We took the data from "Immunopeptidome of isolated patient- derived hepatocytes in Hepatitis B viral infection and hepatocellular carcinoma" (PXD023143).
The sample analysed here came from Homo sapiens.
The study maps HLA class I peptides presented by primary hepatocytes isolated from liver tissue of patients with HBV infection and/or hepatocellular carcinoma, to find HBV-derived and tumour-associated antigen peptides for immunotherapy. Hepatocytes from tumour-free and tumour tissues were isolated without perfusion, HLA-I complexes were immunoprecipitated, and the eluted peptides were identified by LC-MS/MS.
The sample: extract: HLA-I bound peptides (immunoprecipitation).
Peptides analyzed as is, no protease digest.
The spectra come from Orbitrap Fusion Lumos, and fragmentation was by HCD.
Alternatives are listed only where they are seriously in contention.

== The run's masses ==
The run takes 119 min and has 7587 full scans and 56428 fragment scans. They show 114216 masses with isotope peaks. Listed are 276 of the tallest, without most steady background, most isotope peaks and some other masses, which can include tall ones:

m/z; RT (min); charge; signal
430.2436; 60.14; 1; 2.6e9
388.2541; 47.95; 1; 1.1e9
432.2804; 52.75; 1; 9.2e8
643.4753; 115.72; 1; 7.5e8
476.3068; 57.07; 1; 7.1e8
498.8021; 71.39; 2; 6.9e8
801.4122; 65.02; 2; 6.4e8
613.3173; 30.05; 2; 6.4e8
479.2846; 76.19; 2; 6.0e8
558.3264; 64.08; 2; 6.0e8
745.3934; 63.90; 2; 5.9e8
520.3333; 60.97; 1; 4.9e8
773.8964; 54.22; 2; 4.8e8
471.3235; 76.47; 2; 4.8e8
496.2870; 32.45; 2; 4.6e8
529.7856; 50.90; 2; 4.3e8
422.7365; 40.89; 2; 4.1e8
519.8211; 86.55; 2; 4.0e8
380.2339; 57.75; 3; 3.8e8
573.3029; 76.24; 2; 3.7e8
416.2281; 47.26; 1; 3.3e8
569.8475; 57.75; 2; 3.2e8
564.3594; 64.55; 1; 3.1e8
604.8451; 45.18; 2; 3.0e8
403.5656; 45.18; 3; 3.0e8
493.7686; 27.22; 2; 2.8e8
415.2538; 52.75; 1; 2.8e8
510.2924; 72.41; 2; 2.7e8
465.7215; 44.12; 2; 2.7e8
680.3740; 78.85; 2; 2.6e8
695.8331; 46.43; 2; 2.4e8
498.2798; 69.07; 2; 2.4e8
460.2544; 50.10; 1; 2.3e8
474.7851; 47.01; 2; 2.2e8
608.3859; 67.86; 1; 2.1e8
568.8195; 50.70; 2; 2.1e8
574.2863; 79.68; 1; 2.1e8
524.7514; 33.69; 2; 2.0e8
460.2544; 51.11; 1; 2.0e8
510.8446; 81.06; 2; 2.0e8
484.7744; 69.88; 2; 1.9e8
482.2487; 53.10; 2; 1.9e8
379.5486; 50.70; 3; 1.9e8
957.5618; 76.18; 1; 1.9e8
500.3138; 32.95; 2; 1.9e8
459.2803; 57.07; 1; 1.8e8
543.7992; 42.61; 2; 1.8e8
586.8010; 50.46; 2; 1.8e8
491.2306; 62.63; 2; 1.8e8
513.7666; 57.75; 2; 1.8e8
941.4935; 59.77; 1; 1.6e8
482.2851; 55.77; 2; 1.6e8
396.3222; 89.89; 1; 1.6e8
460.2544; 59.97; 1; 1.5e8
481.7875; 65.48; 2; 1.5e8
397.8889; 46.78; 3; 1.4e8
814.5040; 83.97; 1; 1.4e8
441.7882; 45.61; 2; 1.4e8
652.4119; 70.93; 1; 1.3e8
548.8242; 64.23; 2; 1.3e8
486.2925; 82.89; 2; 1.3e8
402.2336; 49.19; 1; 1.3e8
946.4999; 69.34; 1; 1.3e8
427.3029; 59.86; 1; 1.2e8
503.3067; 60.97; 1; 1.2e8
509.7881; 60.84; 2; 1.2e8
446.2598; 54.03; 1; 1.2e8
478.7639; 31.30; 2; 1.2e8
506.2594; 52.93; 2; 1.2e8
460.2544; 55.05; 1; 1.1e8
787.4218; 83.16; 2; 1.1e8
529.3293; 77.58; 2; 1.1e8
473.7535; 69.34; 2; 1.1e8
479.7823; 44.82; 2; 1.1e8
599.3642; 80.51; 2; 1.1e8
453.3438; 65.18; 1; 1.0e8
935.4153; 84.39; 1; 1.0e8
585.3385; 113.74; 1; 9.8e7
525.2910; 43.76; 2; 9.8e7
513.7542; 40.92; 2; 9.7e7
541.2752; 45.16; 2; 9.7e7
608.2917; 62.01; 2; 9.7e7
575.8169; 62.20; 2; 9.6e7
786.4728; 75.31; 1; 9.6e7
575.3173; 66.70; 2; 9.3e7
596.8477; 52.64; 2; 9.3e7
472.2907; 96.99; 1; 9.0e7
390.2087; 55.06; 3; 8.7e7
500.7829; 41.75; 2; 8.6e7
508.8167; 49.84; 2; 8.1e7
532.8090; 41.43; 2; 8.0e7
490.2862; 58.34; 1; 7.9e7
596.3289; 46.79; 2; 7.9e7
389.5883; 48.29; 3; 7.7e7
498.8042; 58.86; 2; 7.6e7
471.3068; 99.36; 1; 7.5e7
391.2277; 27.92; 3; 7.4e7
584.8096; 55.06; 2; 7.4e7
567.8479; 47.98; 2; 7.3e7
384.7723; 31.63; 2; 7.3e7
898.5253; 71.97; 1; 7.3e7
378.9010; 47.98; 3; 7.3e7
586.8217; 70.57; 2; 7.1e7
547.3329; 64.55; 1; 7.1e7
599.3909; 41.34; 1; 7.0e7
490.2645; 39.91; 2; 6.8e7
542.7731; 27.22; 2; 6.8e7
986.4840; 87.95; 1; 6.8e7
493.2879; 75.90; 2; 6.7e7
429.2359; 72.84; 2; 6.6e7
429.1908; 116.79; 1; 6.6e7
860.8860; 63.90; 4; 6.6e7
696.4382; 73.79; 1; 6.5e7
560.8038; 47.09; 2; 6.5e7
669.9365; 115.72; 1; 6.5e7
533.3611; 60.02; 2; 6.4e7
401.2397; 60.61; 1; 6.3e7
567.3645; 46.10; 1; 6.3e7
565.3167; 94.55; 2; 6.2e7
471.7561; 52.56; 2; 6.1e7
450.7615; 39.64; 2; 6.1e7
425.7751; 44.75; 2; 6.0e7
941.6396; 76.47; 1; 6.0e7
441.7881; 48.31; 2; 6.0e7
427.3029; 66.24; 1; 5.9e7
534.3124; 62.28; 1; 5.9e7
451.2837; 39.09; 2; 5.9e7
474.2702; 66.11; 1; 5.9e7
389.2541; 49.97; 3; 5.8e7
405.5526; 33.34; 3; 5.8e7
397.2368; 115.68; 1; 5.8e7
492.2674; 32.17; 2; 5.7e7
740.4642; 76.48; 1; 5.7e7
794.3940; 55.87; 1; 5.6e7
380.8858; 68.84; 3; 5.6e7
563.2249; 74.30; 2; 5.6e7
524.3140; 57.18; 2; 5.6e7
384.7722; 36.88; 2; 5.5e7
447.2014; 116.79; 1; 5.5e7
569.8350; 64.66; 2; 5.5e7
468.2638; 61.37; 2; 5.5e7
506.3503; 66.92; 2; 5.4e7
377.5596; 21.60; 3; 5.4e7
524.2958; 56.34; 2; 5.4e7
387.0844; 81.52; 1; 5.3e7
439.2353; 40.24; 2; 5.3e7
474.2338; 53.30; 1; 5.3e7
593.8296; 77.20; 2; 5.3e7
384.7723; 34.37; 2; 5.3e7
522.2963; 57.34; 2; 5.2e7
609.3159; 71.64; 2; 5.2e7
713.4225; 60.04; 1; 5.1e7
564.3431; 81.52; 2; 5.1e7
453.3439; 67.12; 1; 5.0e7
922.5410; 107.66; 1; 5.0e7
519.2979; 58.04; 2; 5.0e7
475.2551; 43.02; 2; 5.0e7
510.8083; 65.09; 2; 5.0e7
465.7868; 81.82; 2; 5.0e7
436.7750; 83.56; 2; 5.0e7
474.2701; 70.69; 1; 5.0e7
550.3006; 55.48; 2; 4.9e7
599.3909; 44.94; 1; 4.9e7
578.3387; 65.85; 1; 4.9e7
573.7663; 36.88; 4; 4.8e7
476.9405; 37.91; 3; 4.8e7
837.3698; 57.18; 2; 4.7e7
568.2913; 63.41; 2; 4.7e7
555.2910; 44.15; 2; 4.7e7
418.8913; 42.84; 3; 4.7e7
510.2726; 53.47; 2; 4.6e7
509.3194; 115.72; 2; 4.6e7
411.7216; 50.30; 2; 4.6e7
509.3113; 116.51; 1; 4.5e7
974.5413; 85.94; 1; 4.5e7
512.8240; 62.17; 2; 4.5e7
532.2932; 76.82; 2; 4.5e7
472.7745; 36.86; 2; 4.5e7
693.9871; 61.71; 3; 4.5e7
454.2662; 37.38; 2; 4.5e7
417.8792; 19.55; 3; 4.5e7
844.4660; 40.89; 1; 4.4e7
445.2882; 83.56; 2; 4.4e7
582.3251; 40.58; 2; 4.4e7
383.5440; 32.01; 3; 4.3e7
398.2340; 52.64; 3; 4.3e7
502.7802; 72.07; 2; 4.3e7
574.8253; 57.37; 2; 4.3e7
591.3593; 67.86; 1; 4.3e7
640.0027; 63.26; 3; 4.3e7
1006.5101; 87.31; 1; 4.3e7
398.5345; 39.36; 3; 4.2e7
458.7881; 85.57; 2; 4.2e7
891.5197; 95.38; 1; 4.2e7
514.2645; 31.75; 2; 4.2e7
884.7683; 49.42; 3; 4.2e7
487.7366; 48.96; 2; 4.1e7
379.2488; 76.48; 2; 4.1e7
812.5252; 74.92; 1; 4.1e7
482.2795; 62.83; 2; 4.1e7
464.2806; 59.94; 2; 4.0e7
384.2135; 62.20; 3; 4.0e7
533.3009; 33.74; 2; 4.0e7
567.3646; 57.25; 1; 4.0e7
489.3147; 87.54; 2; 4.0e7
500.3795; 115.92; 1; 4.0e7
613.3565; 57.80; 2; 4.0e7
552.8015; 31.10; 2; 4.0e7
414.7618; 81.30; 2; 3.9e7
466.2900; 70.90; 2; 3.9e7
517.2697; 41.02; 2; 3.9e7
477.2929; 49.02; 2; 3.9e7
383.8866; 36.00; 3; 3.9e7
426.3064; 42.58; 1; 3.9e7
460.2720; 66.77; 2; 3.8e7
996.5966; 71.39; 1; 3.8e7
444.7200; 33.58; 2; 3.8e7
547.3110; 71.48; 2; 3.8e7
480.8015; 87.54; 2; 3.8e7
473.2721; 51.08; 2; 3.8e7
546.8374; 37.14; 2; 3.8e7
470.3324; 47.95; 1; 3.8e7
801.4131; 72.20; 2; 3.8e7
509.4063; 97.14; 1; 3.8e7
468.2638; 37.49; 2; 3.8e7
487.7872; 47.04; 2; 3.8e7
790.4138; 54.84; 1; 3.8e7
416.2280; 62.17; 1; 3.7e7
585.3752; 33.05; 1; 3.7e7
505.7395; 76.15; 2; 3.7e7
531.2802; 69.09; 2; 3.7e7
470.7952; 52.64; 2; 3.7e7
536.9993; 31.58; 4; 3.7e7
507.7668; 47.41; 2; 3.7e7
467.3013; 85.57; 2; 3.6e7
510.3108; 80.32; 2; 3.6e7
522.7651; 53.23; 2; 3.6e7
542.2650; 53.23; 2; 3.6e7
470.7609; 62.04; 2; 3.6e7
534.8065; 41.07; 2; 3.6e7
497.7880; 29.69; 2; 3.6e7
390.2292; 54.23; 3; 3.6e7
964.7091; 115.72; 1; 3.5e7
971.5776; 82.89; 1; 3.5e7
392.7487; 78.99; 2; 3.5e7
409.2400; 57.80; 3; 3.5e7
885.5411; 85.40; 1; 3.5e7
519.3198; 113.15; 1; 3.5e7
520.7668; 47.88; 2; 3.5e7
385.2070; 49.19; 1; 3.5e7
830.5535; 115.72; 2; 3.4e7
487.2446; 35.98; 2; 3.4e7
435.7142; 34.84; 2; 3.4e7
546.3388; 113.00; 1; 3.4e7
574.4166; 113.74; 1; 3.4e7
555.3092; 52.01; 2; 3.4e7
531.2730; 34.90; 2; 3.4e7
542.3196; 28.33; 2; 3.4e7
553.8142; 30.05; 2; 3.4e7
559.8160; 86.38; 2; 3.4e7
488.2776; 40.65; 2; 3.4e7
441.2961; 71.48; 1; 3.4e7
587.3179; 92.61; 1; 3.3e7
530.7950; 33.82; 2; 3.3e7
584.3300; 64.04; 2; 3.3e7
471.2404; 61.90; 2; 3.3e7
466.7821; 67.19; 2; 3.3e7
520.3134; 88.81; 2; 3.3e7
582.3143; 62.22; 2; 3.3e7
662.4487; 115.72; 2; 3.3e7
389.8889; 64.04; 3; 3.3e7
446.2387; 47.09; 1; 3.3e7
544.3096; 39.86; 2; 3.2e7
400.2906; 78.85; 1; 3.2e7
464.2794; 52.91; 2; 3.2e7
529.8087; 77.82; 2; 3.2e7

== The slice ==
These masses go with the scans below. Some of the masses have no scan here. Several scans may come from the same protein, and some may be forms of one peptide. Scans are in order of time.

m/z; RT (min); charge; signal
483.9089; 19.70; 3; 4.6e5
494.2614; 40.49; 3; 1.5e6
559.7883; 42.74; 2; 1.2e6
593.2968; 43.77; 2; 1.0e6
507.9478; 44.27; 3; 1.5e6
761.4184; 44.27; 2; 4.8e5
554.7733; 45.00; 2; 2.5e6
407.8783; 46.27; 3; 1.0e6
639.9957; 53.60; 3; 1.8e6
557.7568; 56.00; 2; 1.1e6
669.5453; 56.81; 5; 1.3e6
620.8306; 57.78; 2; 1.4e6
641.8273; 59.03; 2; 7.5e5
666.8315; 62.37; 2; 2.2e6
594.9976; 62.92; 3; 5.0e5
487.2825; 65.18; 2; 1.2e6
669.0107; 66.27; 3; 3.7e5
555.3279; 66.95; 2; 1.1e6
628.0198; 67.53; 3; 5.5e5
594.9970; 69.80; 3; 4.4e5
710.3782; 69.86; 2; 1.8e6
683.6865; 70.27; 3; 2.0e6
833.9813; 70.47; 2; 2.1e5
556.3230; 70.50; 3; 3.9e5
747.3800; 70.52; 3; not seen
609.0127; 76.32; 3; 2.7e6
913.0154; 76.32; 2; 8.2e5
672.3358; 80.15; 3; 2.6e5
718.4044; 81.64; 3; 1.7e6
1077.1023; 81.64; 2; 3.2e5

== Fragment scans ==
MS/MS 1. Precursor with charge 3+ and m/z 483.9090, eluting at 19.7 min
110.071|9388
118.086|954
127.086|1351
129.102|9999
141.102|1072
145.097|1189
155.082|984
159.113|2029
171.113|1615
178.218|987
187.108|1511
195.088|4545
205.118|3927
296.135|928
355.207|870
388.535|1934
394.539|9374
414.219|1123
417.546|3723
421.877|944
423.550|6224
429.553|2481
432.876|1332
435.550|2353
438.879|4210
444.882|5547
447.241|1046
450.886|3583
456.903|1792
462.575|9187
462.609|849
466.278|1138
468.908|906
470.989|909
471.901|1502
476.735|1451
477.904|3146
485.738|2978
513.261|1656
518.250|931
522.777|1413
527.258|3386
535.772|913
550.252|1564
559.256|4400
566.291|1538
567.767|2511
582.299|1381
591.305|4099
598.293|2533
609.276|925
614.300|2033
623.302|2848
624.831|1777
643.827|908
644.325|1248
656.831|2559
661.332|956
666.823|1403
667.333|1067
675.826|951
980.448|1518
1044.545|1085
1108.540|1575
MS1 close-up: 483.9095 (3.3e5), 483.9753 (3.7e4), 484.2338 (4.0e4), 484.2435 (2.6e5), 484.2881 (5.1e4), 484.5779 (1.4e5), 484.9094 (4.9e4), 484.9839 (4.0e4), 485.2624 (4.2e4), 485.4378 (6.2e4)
Matched peaks: immonium H at 110.071 | y1 at 118.086 | y2-H2O at 187.108 | b2 at 195.088 | y2 at 205.118 | b3 at 296.135 | precursor-CH4SO+++ at 462.575 | b10-H2O++ at 476.735 | precursor-H2O+++ at 477.904 | b10++ at 485.738 | y5-NH3 at 550.252 | b11++ at 559.256 | b6-NH3 at 609.276 | b12-H2O++ at 614.300 | b12++ at 623.302 | y13-CH4SO++ at 624.831 | y13++ at 656.831 | b13++ at 666.823
Possible identities:
1. HGTSSRIGSSM(+15.99)KSV [0.99]
Source protein: Carbamoyl-phosphate synthase [ammonia], mitochondrial (CPS1, P31327)

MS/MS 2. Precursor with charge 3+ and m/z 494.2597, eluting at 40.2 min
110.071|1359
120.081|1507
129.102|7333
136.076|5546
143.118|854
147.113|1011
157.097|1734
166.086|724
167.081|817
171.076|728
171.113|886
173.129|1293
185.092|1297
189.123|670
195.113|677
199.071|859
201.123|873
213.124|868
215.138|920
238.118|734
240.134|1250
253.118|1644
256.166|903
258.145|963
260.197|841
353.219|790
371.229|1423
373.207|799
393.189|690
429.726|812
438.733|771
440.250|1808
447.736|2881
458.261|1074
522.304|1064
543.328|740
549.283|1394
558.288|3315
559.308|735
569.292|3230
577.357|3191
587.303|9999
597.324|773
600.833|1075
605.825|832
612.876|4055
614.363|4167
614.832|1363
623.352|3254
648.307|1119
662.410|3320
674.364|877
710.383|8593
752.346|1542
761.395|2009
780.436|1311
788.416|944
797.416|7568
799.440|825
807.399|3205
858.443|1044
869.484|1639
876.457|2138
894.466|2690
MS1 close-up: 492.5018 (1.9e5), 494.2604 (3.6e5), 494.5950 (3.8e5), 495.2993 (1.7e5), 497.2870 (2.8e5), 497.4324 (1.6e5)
Matched peaks: immonium Y at 136.076 | PS-CO internal at 157.097 | PS-H2O internal at 167.081 | LS-CO internal at 173.129 | PS internal at 185.092 | LS internal at 201.123 | b2-H2O at 240.134 | y2 at 253.118 | b2 at 258.145 | b3-H2O at 353.219 | b3 at 371.229 | y8-H2O++ at 438.733 | b4-H2O at 440.250 | y8++ at 447.736 | b4 at 458.261 | y4 at 522.304 | b10-H2O++ at 549.283 | b10++ at 558.288 | a5 at 559.308 | b5-H2O at 569.292 | b5 at 587.303 | b11-H2O++ at 605.825 | b11++ at 614.832 | y5 at 623.352 | y6 at 710.383 | y7 at 797.416 | y8-H2O at 876.457 | y8 at 894.466
Possible identities:
1. KELSEPSSTRIYA [0.99]
Source protein: Carbamoyl-phosphate synthase [ammonia], mitochondrial (CPS1, P31327)

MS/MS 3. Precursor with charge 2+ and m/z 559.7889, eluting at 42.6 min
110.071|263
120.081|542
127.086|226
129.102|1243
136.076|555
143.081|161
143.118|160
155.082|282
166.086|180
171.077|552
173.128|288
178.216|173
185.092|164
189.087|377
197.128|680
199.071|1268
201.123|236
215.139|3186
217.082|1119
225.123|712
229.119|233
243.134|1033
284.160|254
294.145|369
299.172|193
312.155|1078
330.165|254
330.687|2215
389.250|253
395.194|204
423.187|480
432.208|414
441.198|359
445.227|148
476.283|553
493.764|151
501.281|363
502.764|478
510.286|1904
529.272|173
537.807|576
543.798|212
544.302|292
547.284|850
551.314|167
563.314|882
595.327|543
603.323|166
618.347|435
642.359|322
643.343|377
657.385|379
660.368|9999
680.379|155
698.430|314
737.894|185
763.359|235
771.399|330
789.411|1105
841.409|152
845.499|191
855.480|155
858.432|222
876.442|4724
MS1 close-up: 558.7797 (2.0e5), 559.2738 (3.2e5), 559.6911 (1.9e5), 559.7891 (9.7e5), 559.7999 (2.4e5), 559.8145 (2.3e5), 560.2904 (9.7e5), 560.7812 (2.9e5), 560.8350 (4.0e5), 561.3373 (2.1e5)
Matched peaks: ST-H2O internal at 171.077 | LS-CO internal at 173.128 | PS internal at 185.092 | ST internal at 189.087 | SE-H2O internal at 199.071 | LS internal at 201.123 | a2 at 215.139 | SE internal at 217.082 | b2-H2O at 225.123 | b2 at 243.134 | b3-H2O at 312.155 | b3 at 330.165 | y6++ at 330.687 | y3 at 389.250 | b4-H2O at 441.198 | y4 at 476.283 | PSSTR internal at 529.272 | y5 at 563.314 | y6-H2O at 642.359 | y6-NH3 at 643.343 | y6 at 660.368 | y7-H2O at 771.399 | y7 at 789.411 | y8-H2O at 858.432 | y8 at 876.442
Possible identities:
1. ELSEPSSTRI [0.99]
Source protein: Carbamoyl-phosphate synthase [ammonia], mitochondrial (CPS1, P31327)

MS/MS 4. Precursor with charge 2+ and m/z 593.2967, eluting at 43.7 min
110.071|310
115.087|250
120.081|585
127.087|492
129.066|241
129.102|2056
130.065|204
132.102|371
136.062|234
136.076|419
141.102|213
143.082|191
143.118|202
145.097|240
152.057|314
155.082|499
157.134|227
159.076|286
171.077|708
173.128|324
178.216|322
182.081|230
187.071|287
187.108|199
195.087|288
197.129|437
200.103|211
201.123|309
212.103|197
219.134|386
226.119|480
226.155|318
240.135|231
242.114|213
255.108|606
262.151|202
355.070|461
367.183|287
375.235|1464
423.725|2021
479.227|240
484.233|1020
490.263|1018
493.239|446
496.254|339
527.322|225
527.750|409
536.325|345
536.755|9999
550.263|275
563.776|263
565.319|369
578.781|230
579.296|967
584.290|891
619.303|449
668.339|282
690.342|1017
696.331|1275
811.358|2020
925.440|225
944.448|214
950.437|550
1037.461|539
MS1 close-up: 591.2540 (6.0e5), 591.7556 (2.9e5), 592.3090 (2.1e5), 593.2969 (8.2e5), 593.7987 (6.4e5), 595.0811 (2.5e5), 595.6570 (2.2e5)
Matched peaks: y1 at 132.102 | a2 at 197.129 | y2-H2O at 201.123 | y2 at 219.134 | y3 at 375.235 | y7++ at 423.725 | b4-NH3 at 479.227 | b8++ at 484.233 | y4 at 490.263 | b4 at 496.254 | b9++ at 527.750 | b5-NH3 at 550.263 | precursor-H2O++ at 584.290 | y5 at 619.303 | a6 at 668.339 | y6 at 690.342 | b6 at 696.331 | b7 at 811.358 | y8-NH3 at 944.448 | b8-NH3 at 950.437 | b9-NH3 at 1037.461
Possible identities:
1. (-17.03)-QIDRAEDRSI [0.99]
Source protein: Carbamoyl-phosphate synthase [ammonia], mitochondrial (CPS1, P31327)

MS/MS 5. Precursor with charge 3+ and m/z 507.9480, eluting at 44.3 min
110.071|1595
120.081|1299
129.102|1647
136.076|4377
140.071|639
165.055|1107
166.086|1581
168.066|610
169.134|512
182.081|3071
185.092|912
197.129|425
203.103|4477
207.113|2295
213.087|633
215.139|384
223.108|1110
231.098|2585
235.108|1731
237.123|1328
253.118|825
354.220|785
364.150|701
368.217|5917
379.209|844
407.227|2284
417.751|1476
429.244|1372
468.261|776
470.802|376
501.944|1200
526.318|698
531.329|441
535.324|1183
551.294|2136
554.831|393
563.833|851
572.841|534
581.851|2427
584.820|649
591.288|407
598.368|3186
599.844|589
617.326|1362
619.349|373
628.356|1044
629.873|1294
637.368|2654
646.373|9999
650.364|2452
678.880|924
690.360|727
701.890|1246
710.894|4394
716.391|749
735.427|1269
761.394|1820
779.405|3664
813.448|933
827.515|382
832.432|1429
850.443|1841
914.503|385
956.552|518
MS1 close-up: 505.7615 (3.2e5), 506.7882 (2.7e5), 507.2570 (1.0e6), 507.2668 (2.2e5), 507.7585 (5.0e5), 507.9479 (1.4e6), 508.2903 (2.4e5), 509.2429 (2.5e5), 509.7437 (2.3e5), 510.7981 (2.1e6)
Matched peaks: immonium F at 120.081 | y1 at 166.086 | a2 at 203.103 | b2-H2O at 213.087 | y2 at 223.108 | b2 at 231.098 | precursor-H2O+++ at 501.944 | y9++ at 531.329 | y10-H2O++ at 572.841 | y10++ at 581.851 | b10-H2O++ at 584.820 | y11-H2O++ at 637.368 | y11++ at 646.373 | b11++ at 650.364 | b12++ at 678.880 | y12-H2O++ at 701.890 | y12++ at 710.894
Possible identities:
1. TEETLKRAKEIGF [0.99]
Source protein: Carbamoyl-phosphate synthase [ammonia], mitochondrial (CPS1, P31327)
Probably co-isolated: LQHPDVAAY (2+, m/z 507.26): y1 at 182.081 | y2 at 253.118 | b3 at 379.209 | b5 at 591.288 | b6 at 690.360 | b7 at 761.394 | b8 at 832.432

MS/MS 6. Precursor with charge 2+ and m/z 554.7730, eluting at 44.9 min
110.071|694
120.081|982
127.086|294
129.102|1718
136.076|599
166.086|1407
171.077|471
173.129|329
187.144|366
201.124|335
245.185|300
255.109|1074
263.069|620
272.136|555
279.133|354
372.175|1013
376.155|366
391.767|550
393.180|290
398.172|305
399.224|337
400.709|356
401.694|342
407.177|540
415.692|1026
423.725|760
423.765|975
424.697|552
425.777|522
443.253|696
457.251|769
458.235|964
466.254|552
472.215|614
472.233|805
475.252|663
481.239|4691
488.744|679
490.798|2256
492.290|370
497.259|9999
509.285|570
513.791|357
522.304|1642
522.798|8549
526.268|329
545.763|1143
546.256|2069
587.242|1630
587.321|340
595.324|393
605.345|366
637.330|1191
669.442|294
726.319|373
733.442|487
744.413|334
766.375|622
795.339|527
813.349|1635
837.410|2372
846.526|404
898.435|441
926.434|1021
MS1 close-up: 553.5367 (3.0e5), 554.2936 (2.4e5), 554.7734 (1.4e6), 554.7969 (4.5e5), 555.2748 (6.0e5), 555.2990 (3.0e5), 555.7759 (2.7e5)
Matched peaks: immonium F at 120.081 | y1 at 166.086 | SI-CO internal at 173.129 | SI internal at 201.124 | b2-NH3 at 255.109 | b2 at 272.136 | b6++ at 372.175 | b7-NH3++ at 407.177 | b7++ at 415.692 | b4 at 472.215 | b8++ at 472.233 | y8-NH3++ at 488.744 | y8++ at 497.259 | y4 at 522.304 | precursor-H2O++ at 545.763 | precursor-NH3++ at 546.256 | b5 at 587.242 | y5 at 637.330 | b6-NH3 at 726.319 | y6 at 766.375 | b7-NH3 at 813.349 | y7 at 837.410 | b8-NH3 at 926.434
Possible identities:
1. DRAEDRSIF [0.99]
Source protein: Carbamoyl-phosphate synthase [ammonia], mitochondrial (CPS1, P31327)

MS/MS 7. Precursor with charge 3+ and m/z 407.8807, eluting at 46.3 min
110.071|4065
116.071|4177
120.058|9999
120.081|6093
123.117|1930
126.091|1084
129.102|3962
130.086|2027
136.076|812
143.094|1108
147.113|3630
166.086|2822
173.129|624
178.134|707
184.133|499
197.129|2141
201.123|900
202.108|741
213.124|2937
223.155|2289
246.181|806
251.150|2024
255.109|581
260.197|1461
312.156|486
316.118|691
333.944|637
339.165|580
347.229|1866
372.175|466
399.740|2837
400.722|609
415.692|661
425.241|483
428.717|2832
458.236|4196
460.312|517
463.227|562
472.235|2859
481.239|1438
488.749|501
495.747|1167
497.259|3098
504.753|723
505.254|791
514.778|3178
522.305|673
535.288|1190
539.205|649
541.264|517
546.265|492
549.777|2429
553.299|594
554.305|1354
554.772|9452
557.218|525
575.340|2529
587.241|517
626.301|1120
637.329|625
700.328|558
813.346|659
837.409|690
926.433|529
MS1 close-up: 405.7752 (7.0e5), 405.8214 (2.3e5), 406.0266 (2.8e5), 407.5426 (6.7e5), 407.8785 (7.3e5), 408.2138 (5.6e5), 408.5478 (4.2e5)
Relative to scan 6, this peptide measures about 113.09 Da heavier. Recurring here: scan 6's y1, y4, y5, y7 and y8++. Moved by the same mass, divided by the ion's charge: that scan's b5 to 700.328 (b6 here), b6++ to 428.717 (b7++ here), b7++ to 472.235 (b8++ here).
Matched peaks: immonium F at 120.081 | y1 at 166.086 | a2 at 201.123 | b7++ at 428.717 | b8-H2O++ at 463.227 | b8++ at 472.235 | y8-NH3++ at 488.749 | y8++ at 497.259 | y4 at 522.305 | y9-NH3++ at 546.265 | y9++ at 554.772 | y5 at 637.329 | b6 at 700.328 | y7 at 837.409 | b8-NH3 at 926.433
Possible identities:
1. IDRAEDRSIF [0.99]
Source protein: Carbamoyl-phosphate synthase [ammonia], mitochondrial (CPS1, P31327)

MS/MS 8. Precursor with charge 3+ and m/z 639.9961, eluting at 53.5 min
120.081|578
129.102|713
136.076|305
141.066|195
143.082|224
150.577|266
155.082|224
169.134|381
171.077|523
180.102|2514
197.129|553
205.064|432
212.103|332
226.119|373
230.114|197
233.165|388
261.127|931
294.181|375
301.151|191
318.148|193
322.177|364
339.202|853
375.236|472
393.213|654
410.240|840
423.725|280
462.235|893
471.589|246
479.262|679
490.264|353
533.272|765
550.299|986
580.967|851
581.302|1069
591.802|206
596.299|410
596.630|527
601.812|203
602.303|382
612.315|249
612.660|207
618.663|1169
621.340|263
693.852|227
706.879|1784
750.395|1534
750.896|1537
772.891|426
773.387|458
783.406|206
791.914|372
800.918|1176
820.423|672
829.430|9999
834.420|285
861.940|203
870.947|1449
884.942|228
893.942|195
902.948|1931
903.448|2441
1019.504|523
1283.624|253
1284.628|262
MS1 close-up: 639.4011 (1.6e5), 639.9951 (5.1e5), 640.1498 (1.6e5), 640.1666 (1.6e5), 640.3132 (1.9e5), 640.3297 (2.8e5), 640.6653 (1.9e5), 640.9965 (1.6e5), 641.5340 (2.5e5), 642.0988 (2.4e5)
Compared with scan 4, the neutral mass is about 732.39 Da heavier. The peaks in common include that scan's y3, y4 and y7++. Shifted by that mass, divided by the ion's charge: scan 4's b9++ to 893.942 (b16++ here).
Matched peaks: b2-CH4SO at 197.129 | M(+15.99)G internal at 205.064 | b2 at 261.127 | y5-H2O++ at 301.151 | b3 at 318.148 | PLQ internal at 339.202 | y3 at 375.236 | y7++ at 423.725 | y4 at 490.264 | y10++ at 601.812 | y16+++ at 602.303 | precursor-CH4SO+++ at 618.663 | y12++ at 706.879 | y13++ at 750.395 | y13++ isotope at 750.896 | y14-H2O++ at 791.914 | y14++ at 800.918 | y15-H2O++ at 820.423 | y15++ at 829.430 | y16-CH4SO++ at 870.947 | b16-H2O++ at 884.942 | b16++ at 893.942 | y16++ at 902.948 | y16++ isotope at 903.448
Possible identities:
1. IM(+15.99)GTSPLQIDRAEDRSI [0.99]
Source protein: Carbamoyl-phosphate synthase [ammonia], mitochondrial (CPS1, P31327)

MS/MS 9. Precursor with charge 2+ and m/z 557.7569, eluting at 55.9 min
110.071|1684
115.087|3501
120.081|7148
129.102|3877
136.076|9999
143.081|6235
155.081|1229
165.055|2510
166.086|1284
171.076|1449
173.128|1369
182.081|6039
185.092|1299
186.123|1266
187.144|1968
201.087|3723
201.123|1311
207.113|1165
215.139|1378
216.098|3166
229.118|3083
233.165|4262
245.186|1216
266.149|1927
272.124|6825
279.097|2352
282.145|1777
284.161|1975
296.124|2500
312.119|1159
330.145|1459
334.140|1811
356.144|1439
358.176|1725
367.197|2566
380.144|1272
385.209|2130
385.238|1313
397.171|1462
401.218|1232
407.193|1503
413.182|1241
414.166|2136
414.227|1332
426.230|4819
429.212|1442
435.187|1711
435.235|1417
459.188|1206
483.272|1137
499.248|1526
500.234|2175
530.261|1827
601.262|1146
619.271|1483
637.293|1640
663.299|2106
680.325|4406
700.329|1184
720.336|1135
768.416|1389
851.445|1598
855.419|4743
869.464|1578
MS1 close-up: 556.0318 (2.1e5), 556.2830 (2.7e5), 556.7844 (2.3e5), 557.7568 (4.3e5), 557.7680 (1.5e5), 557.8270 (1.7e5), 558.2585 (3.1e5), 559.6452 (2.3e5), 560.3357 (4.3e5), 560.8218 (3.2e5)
Matched peaks: a2 at 115.087 | immonium Y at 136.076 | b2 at 143.081 | y1 at 182.081 | PSV-H2O internal at 266.149 | b3 at 272.124 | y2-NH3 at 279.097 | PSV internal at 284.161 | y2 at 296.124 | y3-NH3 at 380.144 | PSVT internal at 385.209 | y3 at 397.171 | a4 at 407.193 | b4 at 435.187 | PSVTN internal at 499.248 | b6-H2O at 601.262 | b6 at 619.271 | y6-NH3 at 663.299 | y6 at 680.325 | b7-H2O at 700.329
Possible identities:
1. AAEYPSVTNY [0.99]
Source protein: Carbamoyl-phosphate synthase [ammonia], mitochondrial (CPS1, P31327)

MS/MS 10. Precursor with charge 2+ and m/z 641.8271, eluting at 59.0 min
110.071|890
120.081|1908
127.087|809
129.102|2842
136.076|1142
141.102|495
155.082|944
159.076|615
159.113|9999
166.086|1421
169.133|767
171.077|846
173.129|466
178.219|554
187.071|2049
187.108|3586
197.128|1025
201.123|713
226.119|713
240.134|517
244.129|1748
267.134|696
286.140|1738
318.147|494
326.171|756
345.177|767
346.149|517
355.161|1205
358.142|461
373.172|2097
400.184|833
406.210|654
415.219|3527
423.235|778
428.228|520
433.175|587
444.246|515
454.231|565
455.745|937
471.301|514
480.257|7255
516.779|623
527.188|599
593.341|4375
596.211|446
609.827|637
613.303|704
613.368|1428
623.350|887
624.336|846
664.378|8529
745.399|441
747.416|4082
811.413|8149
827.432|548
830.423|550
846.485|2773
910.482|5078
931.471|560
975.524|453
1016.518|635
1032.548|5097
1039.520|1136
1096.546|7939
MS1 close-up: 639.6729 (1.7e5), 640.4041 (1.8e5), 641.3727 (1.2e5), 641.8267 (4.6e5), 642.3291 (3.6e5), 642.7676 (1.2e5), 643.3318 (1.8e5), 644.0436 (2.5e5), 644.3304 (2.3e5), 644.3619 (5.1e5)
Matched peaks: immonium F at 120.081 | GE-CO internal at 159.076 | a2 at 159.113 | y1 at 166.086 | GE internal at 187.071 | b2 at 187.108 | b3-H2O at 226.119 | b3 at 244.129 | y2 at 267.134 | VGE internal at 286.140 | VM(+15.99)A internal at 318.147 | a4 at 345.177 | b4-H2O at 355.161 | b4 at 373.172 | y7++ at 406.210 | y3 at 423.235 | GEVM(+15.99) internal at 433.175 | b5-H2O at 454.231 | y8++ at 455.745 | y4 at 480.257 | y5 at 593.341 | precursor-CH4SO++ at 609.827 | y6 at 664.378 | y7-CH4SO at 747.416 | y7 at 811.413 | y8-CH4SO at 846.485 | y8 at 910.482 | y9-CH4SO at 975.524 | b10 at 1016.518 | y10-CH4SO at 1032.548 | y9 at 1039.520 | y10 at 1096.546
Possible identities:
1. SVGEVM(+15.99)AIGRTF [0.99]
Source protein: Carbamoyl-phosphate synthase [ammonia], mitochondrial (CPS1, P31327)

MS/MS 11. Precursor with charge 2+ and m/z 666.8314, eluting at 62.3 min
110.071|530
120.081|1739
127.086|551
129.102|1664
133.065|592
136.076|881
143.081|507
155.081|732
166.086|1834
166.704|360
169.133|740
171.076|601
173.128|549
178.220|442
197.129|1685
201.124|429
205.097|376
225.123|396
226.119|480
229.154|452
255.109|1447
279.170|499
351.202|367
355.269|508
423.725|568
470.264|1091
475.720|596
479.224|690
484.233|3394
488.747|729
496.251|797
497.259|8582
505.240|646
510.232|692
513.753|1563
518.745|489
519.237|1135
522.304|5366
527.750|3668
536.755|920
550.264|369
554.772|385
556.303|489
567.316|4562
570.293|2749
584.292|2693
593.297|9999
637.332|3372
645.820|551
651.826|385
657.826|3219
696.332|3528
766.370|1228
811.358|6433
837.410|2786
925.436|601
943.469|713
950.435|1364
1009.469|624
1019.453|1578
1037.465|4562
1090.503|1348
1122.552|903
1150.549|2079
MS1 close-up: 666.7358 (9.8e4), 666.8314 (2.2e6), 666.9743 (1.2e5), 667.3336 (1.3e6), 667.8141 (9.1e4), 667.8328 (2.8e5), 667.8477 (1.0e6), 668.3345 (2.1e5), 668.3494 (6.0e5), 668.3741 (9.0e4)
Compared with scan 4, this peptide measures about 147.07 Da heavier. The peaks in common include that scan's b4, b6, b7, b8++ and b9++. Shifted by that mass: scan 4's y1 to 279.170 (y2 here), y3 to 522.304 (y4 here), y4 to 637.332 (y5 here), y5 to 766.370 (y6 here), y6 to 837.410 (y7 here).
Matched peaks: immonium F at 120.081 | y1 at 166.086 | SI-CO internal at 173.128 | a2 at 197.129 | SI internal at 201.124 | b2 at 225.123 | y2 at 279.170 | b8-NH3++ at 475.720 | b4-NH3 at 479.224 | b8++ at 484.233 | y8-NH3++ at 488.747 | b4 at 496.251 | y8++ at 497.259 | b9-H2O++ at 518.745 | b9-NH3++ at 519.237 | y4 at 522.304 | b9++ at 527.750 | b5-NH3 at 550.264 | y9++ at 554.772 | b10++ at 584.292 | y5 at 637.332 | precursor-H2O++ at 657.826 | b6 at 696.332 | y6 at 766.370 | b7 at 811.358 | y7 at 837.410 | b8-NH3 at 950.435 | b9-NH3 at 1037.465 | b10-NH3 at 1150.549
Possible identities:
1. (-17.03)-QIDRAEDRSIF [0.99]
Source protein: Carbamoyl-phosphate synthase [ammonia], mitochondrial (CPS1, P31327)

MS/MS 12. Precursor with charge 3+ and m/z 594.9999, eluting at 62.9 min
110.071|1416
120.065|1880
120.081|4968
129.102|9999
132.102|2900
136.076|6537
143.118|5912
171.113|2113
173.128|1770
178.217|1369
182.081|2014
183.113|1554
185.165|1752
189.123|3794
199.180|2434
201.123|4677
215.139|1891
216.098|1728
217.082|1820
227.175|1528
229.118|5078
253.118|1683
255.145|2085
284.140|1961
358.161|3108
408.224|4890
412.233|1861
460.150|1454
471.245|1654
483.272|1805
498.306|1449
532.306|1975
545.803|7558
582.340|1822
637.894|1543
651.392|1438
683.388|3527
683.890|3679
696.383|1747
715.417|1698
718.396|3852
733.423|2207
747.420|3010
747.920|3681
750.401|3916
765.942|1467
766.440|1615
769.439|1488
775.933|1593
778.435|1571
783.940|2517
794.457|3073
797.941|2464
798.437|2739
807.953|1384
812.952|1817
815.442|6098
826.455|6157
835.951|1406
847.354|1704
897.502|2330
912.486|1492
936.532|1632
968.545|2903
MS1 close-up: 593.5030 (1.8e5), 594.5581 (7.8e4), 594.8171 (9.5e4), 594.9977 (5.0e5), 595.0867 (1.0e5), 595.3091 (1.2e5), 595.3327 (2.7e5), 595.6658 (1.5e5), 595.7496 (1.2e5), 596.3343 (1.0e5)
Matched peaks: y1 at 120.065 | a2 at 201.123 | y2-H2O at 216.098 | y2-NH3 at 217.082 | b2 at 229.118 | b3 at 358.161 | y7++ at 408.224 | PWK internal at 412.233 | b4 at 471.245 | APWK internal at 483.272 | y5 at 532.306 | PWKAV internal at 582.340 | PWKAVN internal at 696.383 | y6 at 718.396 | b14-H2O++ at 766.440 | b7 at 769.439 | y7 at 815.442 | b8 at 897.502 | b9 at 968.545
Possible identities:
1. LDELKVAQAPWKAVNT [0.99]
Source protein: Carbamoyl-phosphate synthase [ammonia], mitochondrial (CPS1, P31327)

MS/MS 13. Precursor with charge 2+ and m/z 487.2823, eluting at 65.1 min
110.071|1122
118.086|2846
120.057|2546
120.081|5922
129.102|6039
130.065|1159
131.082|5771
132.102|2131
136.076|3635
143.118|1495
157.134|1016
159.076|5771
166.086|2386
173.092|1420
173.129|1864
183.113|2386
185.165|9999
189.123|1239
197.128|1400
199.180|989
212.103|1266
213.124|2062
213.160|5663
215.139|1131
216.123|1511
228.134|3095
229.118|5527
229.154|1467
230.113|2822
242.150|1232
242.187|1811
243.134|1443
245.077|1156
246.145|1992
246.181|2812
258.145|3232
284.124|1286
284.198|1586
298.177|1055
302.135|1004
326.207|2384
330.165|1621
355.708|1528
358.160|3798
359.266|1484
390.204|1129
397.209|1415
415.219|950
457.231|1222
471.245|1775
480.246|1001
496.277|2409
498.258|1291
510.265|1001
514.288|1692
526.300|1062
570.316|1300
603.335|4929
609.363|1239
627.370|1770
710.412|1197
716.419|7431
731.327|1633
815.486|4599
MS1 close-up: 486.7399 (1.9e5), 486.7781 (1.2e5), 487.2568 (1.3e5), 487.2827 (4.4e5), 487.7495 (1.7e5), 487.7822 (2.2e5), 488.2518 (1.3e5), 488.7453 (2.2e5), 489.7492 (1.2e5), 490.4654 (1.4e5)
Matched peaks: y1 at 118.086 | a2 at 131.082 | b2 at 159.076 | y2-NH3 at 229.154 | y2 at 246.181 | b3 at 258.145 | AVL internal at 284.198 | LDE internal at 358.160 | y3 at 359.266 | VLDE internal at 457.231 | LDEL internal at 471.245 | y5 at 603.335 | y6 at 716.419 | y7 at 815.486
Possible identities:
1. SAVLDELKV [0.99]
Source protein: Carbamoyl-phosphate synthase [ammonia], mitochondrial (CPS1, P31327)

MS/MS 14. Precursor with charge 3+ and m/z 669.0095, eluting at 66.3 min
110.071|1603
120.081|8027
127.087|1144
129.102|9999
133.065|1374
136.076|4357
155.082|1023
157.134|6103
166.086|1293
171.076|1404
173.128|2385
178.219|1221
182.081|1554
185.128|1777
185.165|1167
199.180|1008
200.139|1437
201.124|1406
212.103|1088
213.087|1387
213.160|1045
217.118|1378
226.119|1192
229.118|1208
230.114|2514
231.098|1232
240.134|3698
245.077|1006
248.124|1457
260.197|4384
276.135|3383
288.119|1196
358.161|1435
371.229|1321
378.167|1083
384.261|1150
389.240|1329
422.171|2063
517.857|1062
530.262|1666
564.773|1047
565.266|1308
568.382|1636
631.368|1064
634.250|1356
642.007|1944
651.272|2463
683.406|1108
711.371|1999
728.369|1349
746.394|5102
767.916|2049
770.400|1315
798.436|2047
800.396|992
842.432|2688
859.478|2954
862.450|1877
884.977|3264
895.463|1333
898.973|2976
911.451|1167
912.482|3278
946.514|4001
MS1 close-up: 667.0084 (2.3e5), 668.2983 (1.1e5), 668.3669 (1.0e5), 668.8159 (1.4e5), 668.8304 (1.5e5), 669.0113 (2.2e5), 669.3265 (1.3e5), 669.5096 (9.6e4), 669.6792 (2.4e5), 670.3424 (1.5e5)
Matched peaks: a2 at 157.134 | b2 at 185.128 | y2 at 260.197 | LDE internal at 358.161 | y3-H2O at 371.229 | b4 at 384.261 | y3 at 389.240 | b10++ at 530.262 | b11-H2O++ at 564.773 | b11-NH3++ at 565.266 | b6 at 568.382 | y5 at 631.368 | b7 at 683.406 | y6 at 746.394 | b8 at 798.436 | y7 at 859.478 | b9 at 912.482 | y8 at 946.514
Possible identities:
1. AIAKAIDDNM(+15.99)SLDEIEKL [0.99]
Source protein: Carbamoyl-phosphate synthase [ammonia], mitochondrial (CPS1, P31327)

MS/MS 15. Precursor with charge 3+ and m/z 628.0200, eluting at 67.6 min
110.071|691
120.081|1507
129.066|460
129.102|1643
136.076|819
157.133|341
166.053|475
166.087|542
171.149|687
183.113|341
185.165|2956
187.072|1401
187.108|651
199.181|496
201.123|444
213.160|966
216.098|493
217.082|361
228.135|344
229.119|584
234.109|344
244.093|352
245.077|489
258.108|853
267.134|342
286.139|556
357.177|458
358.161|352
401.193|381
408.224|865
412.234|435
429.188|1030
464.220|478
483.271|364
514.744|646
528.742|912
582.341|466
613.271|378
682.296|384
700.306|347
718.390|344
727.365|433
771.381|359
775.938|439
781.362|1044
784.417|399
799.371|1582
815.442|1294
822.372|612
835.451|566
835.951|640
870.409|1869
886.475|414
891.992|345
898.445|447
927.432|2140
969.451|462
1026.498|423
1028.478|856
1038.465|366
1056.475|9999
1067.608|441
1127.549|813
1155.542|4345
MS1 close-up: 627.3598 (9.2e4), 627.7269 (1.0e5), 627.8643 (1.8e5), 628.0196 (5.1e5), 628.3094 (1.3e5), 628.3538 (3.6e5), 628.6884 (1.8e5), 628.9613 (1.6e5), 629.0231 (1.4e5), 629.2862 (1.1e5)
Relative to scan 12, the neutral mass is about 99.06 Da heavier. The peaks in common include scan 12's y6, y7 and y7++. Moved by the same mass: scan 12's b9 to 1067.608 (b10 here).
Matched peaks: a2 at 185.165 | b2 at 213.160 | y2-H2O at 216.098 | y2-NH3 at 217.082 | y2 at 234.109 | y7++ at 408.224 | y6 at 718.390 | y7 at 815.442 | y15++ at 835.451 | y15++ isotope at 835.951 | y8 at 886.475 | y16++ at 891.992 | b10 at 1067.608
Possible identities:
1. VLDELKVAQAPWKAVNT [0.90]
Source protein: Carbamoyl-phosphate synthase [ammonia], mitochondrial (CPS1, P31327)

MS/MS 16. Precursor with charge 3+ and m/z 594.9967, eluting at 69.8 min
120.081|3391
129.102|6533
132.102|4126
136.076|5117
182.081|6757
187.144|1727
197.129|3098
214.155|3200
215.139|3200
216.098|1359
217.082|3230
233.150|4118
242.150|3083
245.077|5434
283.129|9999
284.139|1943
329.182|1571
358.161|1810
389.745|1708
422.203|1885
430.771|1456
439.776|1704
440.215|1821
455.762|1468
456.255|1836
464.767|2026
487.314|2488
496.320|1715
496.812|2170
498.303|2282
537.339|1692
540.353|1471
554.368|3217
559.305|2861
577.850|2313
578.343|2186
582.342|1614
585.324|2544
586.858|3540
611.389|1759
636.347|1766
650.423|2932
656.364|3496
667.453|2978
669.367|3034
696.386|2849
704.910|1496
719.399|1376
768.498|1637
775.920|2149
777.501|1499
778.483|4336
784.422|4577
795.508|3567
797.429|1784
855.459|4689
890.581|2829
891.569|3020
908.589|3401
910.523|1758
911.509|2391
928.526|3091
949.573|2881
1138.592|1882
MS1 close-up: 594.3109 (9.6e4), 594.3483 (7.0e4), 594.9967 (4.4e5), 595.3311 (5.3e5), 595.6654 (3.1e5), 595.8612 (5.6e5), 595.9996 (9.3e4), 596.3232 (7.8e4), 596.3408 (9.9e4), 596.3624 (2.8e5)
Matched peaks: y1 at 132.102 | y2-H2O at 215.139 | a2 at 217.082 | y2 at 233.150 | b2 at 245.077 | y3-H2O at 329.182 | b3 at 358.161 | y8-H2O++ at 455.762 | y8-NH3++ at 456.255 | y8++ at 464.767 | PWKAV internal at 582.342 | b5 at 585.324 | b6 at 656.364 | b12++ at 669.367 | PWKAVN internal at 696.386 | b14++ at 775.920 | b7 at 784.422 | b8 at 855.459 | y8-H2O at 910.523 | y8 at 928.526 | b10 at 1138.592
Possible identities:
1. DELKVAQAPWKAVNTL [0.99]
Source protein: Carbamoyl-phosphate synthase [ammonia], mitochondrial (CPS1, P31327)
Probably co-isolated: QLIKAIQLTY (2+, m/z 595.86): y1 at 182.081 | b2 at 242.150 | y2 at 283.129 | b5 at 554.368 | b6 at 667.453 | b7 at 795.508 | b8 at 908.589 | y8 at 949.573

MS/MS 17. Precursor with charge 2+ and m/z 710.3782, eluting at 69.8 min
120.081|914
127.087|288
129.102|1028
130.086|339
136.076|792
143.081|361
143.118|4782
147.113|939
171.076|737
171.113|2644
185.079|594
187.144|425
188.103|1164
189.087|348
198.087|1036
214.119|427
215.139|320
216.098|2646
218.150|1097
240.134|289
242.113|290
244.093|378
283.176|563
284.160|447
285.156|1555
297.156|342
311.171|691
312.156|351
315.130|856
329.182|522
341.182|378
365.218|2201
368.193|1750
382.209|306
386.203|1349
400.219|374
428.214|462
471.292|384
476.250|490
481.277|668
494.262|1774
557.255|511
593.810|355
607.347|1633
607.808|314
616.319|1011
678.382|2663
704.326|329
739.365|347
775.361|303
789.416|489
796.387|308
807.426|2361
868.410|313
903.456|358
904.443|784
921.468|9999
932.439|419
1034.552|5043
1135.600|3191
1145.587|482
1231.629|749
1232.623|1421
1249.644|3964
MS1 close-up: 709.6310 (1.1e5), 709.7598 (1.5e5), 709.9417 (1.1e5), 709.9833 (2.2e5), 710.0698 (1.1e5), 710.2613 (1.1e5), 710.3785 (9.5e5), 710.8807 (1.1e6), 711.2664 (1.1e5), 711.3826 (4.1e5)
Matched peaks: immonium F at 120.081 | y1-H2O at 129.102 | y1-NH3 at 130.086 | a2 at 143.118 | y1 at 147.113 | b2 at 171.113 | TL-CO internal at 187.144 | NT-CO internal at 188.103 | NT-H2O internal at 198.087 | VN internal at 214.119 | TL internal at 215.139 | NT internal at 216.098 | y2 at 218.150 | NE internal at 244.093 | b3 at 285.156 | NTL-H2O internal at 311.171 | NEA internal at 315.130 | NTL internal at 329.182 | y3 at 365.218 | b4-H2O at 368.193 | b4 at 386.203 | LNEA internal at 428.214 | y4-H2O at 476.250 | b5-H2O at 481.277 | y4 at 494.262 | y5 at 607.347 | y11-H2O++ at 616.319 | y6 at 678.382 | y7-H2O at 789.416 | b8-NH3 at 796.387 | y7 at 807.426 | y8-H2O at 903.456 | y8-NH3 at 904.443 | y8 at 921.468 | y9 at 1034.552 | y10 at 1135.600 | y11-H2O at 1231.629 | y11-NH3 at 1232.623 | y11 at 1249.644
Possible identities:
1. AVNTLNEALEFAK [0.99]
Source protein: Carbamoyl-phosphate synthase [ammonia], mitochondrial (CPS1, P31327)

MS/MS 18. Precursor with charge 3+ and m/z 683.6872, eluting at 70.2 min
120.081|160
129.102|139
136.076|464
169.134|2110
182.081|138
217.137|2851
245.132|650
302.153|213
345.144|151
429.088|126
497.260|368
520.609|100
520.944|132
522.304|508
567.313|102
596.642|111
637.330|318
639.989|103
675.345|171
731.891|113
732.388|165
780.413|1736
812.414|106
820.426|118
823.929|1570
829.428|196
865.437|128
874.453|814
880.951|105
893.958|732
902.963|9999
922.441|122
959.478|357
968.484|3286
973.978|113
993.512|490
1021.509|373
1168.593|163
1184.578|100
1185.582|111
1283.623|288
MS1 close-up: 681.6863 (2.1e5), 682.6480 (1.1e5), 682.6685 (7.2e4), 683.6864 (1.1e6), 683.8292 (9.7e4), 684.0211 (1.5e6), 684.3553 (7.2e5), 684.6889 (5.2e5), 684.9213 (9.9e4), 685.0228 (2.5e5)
Compared with scan 7, this peptide measures about 827.42 Da heavier. The peaks in common include scan 7's y4, y5 and y8++. Shifted by that mass, divided by the ion's charge: scan 7's y1 to 993.512 (y8 here), y9++ to 968.484 (y17++ here).
Matched peaks: immonium F at 120.081 | a2 at 217.137 | b2 at 245.132 | b3 at 302.153 | y8++ at 497.260 | y4 at 522.304 | PLQID internal at 567.313 | y5 at 637.330 | y11++ at 675.345 | y12++ at 731.891 | y12++ isotope at 732.388 | y13++ at 780.413 | y14++ at 823.929 | y15++ at 874.453 | y16-H2O++ at 893.958 | y16++ at 902.963 | y17-H2O++ at 959.478 | y17++ at 968.484 | y8 at 993.512
Possible identities:
1. IMGTSPLQIDRAEDRSIF [0.99]
Source protein: Carbamoyl-phosphate synthase [ammonia], mitochondrial (CPS1, P31327)

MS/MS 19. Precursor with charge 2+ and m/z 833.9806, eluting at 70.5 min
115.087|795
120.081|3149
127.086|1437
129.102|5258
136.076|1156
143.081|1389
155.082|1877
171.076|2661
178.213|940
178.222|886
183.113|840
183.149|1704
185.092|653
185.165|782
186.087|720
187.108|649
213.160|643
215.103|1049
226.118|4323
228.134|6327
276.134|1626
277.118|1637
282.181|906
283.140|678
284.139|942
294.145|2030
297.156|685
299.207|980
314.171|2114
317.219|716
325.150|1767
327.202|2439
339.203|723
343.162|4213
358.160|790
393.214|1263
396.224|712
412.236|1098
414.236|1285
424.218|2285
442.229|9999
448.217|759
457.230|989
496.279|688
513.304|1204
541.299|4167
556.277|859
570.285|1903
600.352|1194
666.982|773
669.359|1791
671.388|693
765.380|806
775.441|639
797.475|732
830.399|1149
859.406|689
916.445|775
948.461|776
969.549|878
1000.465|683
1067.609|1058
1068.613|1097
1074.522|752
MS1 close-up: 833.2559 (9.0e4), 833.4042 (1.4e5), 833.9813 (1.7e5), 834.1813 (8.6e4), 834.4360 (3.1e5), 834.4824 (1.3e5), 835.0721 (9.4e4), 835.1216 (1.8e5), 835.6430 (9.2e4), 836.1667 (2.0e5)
Relative to scan 15, the neutral mass is about 215.09 Da lighter. The peaks in common include scan 15's b2 and b10. Moved by the same mass: scan 15's y7 to 600.352 (y5 here), y8 to 671.388 (y6 here).
Matched peaks: a2 at 185.165 | b2 at 213.160 | y3-H2O at 299.207 | y3 at 317.219 | b4 at 457.230 | y5 at 600.352 | y6 at 671.388 | b14++ at 775.441 | b7 at 797.475 | y9 at 969.549 | b10 at 1067.609 | b10 isotope at 1068.613
Possible identities:
1. VLDELKVAQAPWKAV [0.90]
Source protein: Carbamoyl-phosphate synthase [ammonia], mitochondrial (CPS1, P31327)

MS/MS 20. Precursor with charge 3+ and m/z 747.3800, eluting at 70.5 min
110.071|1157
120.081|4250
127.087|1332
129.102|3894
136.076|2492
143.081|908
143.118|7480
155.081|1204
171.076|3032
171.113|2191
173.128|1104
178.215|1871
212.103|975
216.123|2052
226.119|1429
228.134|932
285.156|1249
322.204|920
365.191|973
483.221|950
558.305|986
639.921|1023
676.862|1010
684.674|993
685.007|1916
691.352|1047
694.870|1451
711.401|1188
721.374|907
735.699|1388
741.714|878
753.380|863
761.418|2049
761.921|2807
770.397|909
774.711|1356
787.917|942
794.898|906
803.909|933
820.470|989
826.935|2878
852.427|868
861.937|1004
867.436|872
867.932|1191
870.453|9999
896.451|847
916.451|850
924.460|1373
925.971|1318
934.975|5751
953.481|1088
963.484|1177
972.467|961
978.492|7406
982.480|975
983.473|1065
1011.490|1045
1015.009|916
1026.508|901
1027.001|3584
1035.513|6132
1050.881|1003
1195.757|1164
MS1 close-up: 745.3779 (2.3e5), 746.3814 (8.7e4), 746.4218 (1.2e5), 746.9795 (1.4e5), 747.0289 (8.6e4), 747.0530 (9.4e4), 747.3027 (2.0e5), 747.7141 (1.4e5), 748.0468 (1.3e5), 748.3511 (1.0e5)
Matched peaks: immonium F at 120.081 | a2 at 143.118 | b2 at 171.113 | LN internal at 228.134 | b3 at 285.156 | b5-H2O at 483.221 | y13++ at 761.418 | y13++ isotope at 761.921 | y7 at 820.470 | y14++ at 826.935 | y15-NH3++ at 861.937 | y15++ at 870.453 | y16-H2O++ at 925.971 | y16++ at 934.975 | y17++ at 978.492 | y18-H2O++ at 1026.508 | y18-NH3++ at 1027.001 | y18++ at 1035.513
Possible identities:
1. GLNSESMTEETLKRAKEIGF [0.90]
Source protein: Carbamoyl-phosphate synthase [ammonia], mitochondrial (CPS1, P31327)

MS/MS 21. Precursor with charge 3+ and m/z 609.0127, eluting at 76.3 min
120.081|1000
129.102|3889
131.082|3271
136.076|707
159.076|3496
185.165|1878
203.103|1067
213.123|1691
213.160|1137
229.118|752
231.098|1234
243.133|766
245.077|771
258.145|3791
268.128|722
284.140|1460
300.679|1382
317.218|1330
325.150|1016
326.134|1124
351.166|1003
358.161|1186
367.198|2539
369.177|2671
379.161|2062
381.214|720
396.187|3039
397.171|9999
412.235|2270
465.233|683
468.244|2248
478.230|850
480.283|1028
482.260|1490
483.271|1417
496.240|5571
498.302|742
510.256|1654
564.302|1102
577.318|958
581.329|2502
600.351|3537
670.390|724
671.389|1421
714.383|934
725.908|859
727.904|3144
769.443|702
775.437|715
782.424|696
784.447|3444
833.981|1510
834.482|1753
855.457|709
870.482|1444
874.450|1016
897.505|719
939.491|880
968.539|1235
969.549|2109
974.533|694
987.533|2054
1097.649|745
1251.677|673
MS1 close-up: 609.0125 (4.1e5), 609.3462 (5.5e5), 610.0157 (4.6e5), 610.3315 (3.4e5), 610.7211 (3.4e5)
Against scan 19, this peptide measures about 158.07 Da heavier. Shared peaks include scan 19's y3, y5, y6 and y9.
Matched peaks: a2 at 131.082 | b2 at 159.076 | b3 at 258.145 | y5++ at 300.679 | y3 at 317.218 | LDE internal at 358.161 | PWK internal at 412.235 | b5-H2O at 468.244 | APWK internal at 483.271 | y5 at 600.351 | y12++ at 670.390 | y6 at 671.389 | y13++ at 727.904 | y14-H2O++ at 775.437 | y7-NH3 at 782.424 | y14++ at 784.447 | y15++ at 833.981 | y15++ isotope at 834.482 | y8 at 870.482 | y9 at 969.549 | y10 at 1097.649
Possible identities:
1. SAVLDELKVAQAPWKAV [0.99]
Source protein: Carbamoyl-phosphate synthase [ammonia], mitochondrial (CPS1, P31327)

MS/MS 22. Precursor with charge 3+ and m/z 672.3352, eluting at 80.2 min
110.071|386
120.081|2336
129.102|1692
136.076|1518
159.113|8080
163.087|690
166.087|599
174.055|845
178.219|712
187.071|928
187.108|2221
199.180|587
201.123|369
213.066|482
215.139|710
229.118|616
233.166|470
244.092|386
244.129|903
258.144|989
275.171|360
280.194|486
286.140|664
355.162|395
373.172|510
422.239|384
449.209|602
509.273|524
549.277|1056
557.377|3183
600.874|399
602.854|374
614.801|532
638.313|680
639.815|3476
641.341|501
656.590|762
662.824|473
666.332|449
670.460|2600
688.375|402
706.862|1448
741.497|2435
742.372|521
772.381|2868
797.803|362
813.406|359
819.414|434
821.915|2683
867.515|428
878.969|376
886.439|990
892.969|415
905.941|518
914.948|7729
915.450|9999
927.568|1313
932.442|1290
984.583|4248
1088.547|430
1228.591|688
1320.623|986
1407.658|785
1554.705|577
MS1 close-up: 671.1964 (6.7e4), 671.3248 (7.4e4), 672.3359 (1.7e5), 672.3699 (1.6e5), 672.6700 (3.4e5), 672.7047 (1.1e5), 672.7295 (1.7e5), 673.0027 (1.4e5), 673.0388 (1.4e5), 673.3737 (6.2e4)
Relative to scan 10, the neutral mass is about 732.34 Da heavier. Shared peaks include scan 10's b2, b3 and b4. Shifted by that mass, divided by the ion's charge: scan 10's y7++ to 772.381 (y13++ here), y8++ to 821.915 (y14++ here).
Matched peaks: immonium F at 120.081 | y1-H2O at 129.102 | a2 at 159.113 | GE internal at 187.071 | b2 at 187.108 | EV-CO internal at 201.123 | EV internal at 229.118 | b3 at 244.129 | y2-NH3 at 258.144 | y2 at 275.171 | VGE internal at 286.140 | b4-H2O at 355.162 | b4 at 373.172 | y3 at 422.239 | y4 at 509.273 | y10++ at 614.801 | y5 at 638.313 | y11-NH3++ at 662.824 | precursor-H2O+++ at 666.332 | y12++ at 706.862 | y13++ at 772.381 | y14-NH3++ at 813.406 | y14++ at 821.915 | y15++ at 886.439 | y16-H2O++ at 905.941 | y16++ at 914.948 | y16++ isotope at 915.450 | y10 at 1228.591
Possible identities:
1. SVGEVMAIGRTFEESFQK [0.99]
Source protein: Carbamoyl-phosphate synthase [ammonia], mitochondrial (CPS1, P31327)

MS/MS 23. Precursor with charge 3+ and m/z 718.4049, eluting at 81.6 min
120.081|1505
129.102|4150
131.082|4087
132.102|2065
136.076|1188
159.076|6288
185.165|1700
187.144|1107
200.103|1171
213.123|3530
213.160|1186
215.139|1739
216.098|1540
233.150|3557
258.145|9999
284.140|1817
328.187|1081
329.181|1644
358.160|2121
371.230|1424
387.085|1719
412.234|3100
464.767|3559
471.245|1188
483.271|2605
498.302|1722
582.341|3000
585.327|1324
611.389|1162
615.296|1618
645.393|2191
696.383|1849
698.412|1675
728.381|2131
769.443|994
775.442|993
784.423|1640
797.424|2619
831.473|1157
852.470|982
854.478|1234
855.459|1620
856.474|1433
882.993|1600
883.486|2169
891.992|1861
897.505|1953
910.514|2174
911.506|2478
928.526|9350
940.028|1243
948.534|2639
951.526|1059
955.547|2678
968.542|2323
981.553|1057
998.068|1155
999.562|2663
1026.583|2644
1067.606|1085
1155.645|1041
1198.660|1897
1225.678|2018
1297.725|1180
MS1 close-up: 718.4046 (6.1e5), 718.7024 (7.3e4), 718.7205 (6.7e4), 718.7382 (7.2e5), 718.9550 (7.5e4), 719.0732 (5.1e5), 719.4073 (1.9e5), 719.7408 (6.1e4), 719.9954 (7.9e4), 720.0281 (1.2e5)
Compared with scan 21, the neutral mass is about 328.18 Da heavier. The peaks in common include that scan's b2 and b3. Shifted by that mass, divided by the ion's charge: that scan's y3 to 645.393 (y6 here), y5 to 928.526 (y8 here), y5++ to 464.767 (y8++ here), y6 to 999.562 (y9 here), y8 to 1198.660 (y11 here).
Matched peaks: a2 at 131.082 | y1 at 132.102 | b2 at 159.076 | VL-CO internal at 185.165 | AQ internal at 200.103 | VL internal at 213.160 | y2-H2O at 215.139 | NT internal at 216.098 | y2 at 233.150 | b3 at 258.145 | PW internal at 284.140 | VLD internal at 328.187 | y3-H2O at 329.181 | LDE internal at 358.160 | b4 at 371.230 | PWK internal at 412.234 | y8++ at 464.767 | LDEL internal at 471.245 | APWK internal at 483.271 | PWKAV internal at 582.341 | b6 at 615.296 | y6 at 645.393 | PWKAVN internal at 696.383 | b7 at 728.381 | y7 at 831.473 | b16++ at 854.478 | b8 at 856.474 | y16-H2O++ at 882.993 | y16-NH3++ at 883.486 | y16++ at 891.992 | y8-H2O at 910.514 | y8-NH3 at 911.506 | y8 at 928.526 | y17-NH3++ at 940.028 | y17++ at 948.534 | b9 at 955.547 | y9-H2O at 981.553 | y18++ at 998.068 | y9 at 999.562 | b10 at 1026.583 | y11 at 1198.660 | b12 at 1225.678 | y12 at 1297.725
Possible identities:
1. SAVLDELKVAQAPWKAVNTL [0.99]
Source protein: Carbamoyl-phosphate synthase [ammonia], mitochondrial (CPS1, P31327)

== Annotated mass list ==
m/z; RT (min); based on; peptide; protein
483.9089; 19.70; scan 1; HGTSSRIGSSM(+15.99)KSV; CPS1
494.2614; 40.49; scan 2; KELSEPSSTRIYA; CPS1
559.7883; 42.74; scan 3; ELSEPSSTRI; CPS1
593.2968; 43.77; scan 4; (-17.03)-QIDRAEDRSI; CPS1
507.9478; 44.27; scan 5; TEETLKRAKEIGF; CPS1
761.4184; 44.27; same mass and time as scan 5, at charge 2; TEETLKRAKEIGF; CPS1
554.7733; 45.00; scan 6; DRAEDRSIF; CPS1
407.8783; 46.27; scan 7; IDRAEDRSIF; CPS1
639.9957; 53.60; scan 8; IM(+15.99)GTSPLQIDRAEDRSI; CPS1
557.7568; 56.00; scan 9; AAEYPSVTNY; CPS1
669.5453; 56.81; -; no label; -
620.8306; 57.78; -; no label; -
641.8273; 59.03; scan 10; SVGEVM(+15.99)AIGRTF; CPS1
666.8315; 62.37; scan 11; (-17.03)-QIDRAEDRSIF; CPS1
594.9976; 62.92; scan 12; LDELKVAQAPWKAVNT; CPS1
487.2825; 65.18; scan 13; SAVLDELKV; CPS1
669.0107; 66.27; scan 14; AIAKAIDDNM(+15.99)SLDEIEKL; CPS1
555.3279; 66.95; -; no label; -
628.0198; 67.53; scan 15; VLDELKVAQAPWKAVNT; CPS1
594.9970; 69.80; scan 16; DELKVAQAPWKAVNTL; CPS1
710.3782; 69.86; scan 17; AVNTLNEALEFAK; CPS1
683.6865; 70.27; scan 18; IMGTSPLQIDRAEDRSIF; CPS1
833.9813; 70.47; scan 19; VLDELKVAQAPWKAV; CPS1
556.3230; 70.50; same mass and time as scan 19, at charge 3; VLDELKVAQAPWKAV; CPS1
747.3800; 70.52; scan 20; GLNSESMTEETLKRAKEIGF; CPS1
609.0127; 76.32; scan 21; SAVLDELKVAQAPWKAV; CPS1
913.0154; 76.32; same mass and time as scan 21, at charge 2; SAVLDELKVAQAPWKAV; CPS1
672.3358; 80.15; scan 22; SVGEVMAIGRTFEESFQK; CPS1
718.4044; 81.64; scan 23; SAVLDELKVAQAPWKAVNTL; CPS1
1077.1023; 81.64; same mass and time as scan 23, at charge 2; SAVLDELKVAQAPWKAVNTL; CPS1

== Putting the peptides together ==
- Scans 1, 2, 3, 4, 5, 6, 7, 8, 9, 10, 11, 12, 13, 14, 15, 16, 17, 18, 19, 20, 21, 22 and 23: 23 peptides of Carbamoyl-phosphate synthase [ammonia], mitochondrial (CPS1, P31327). These scans cover residues 782-811, 841-870, 893-912, 948-957 and 1075-1120 of its 1500 residues.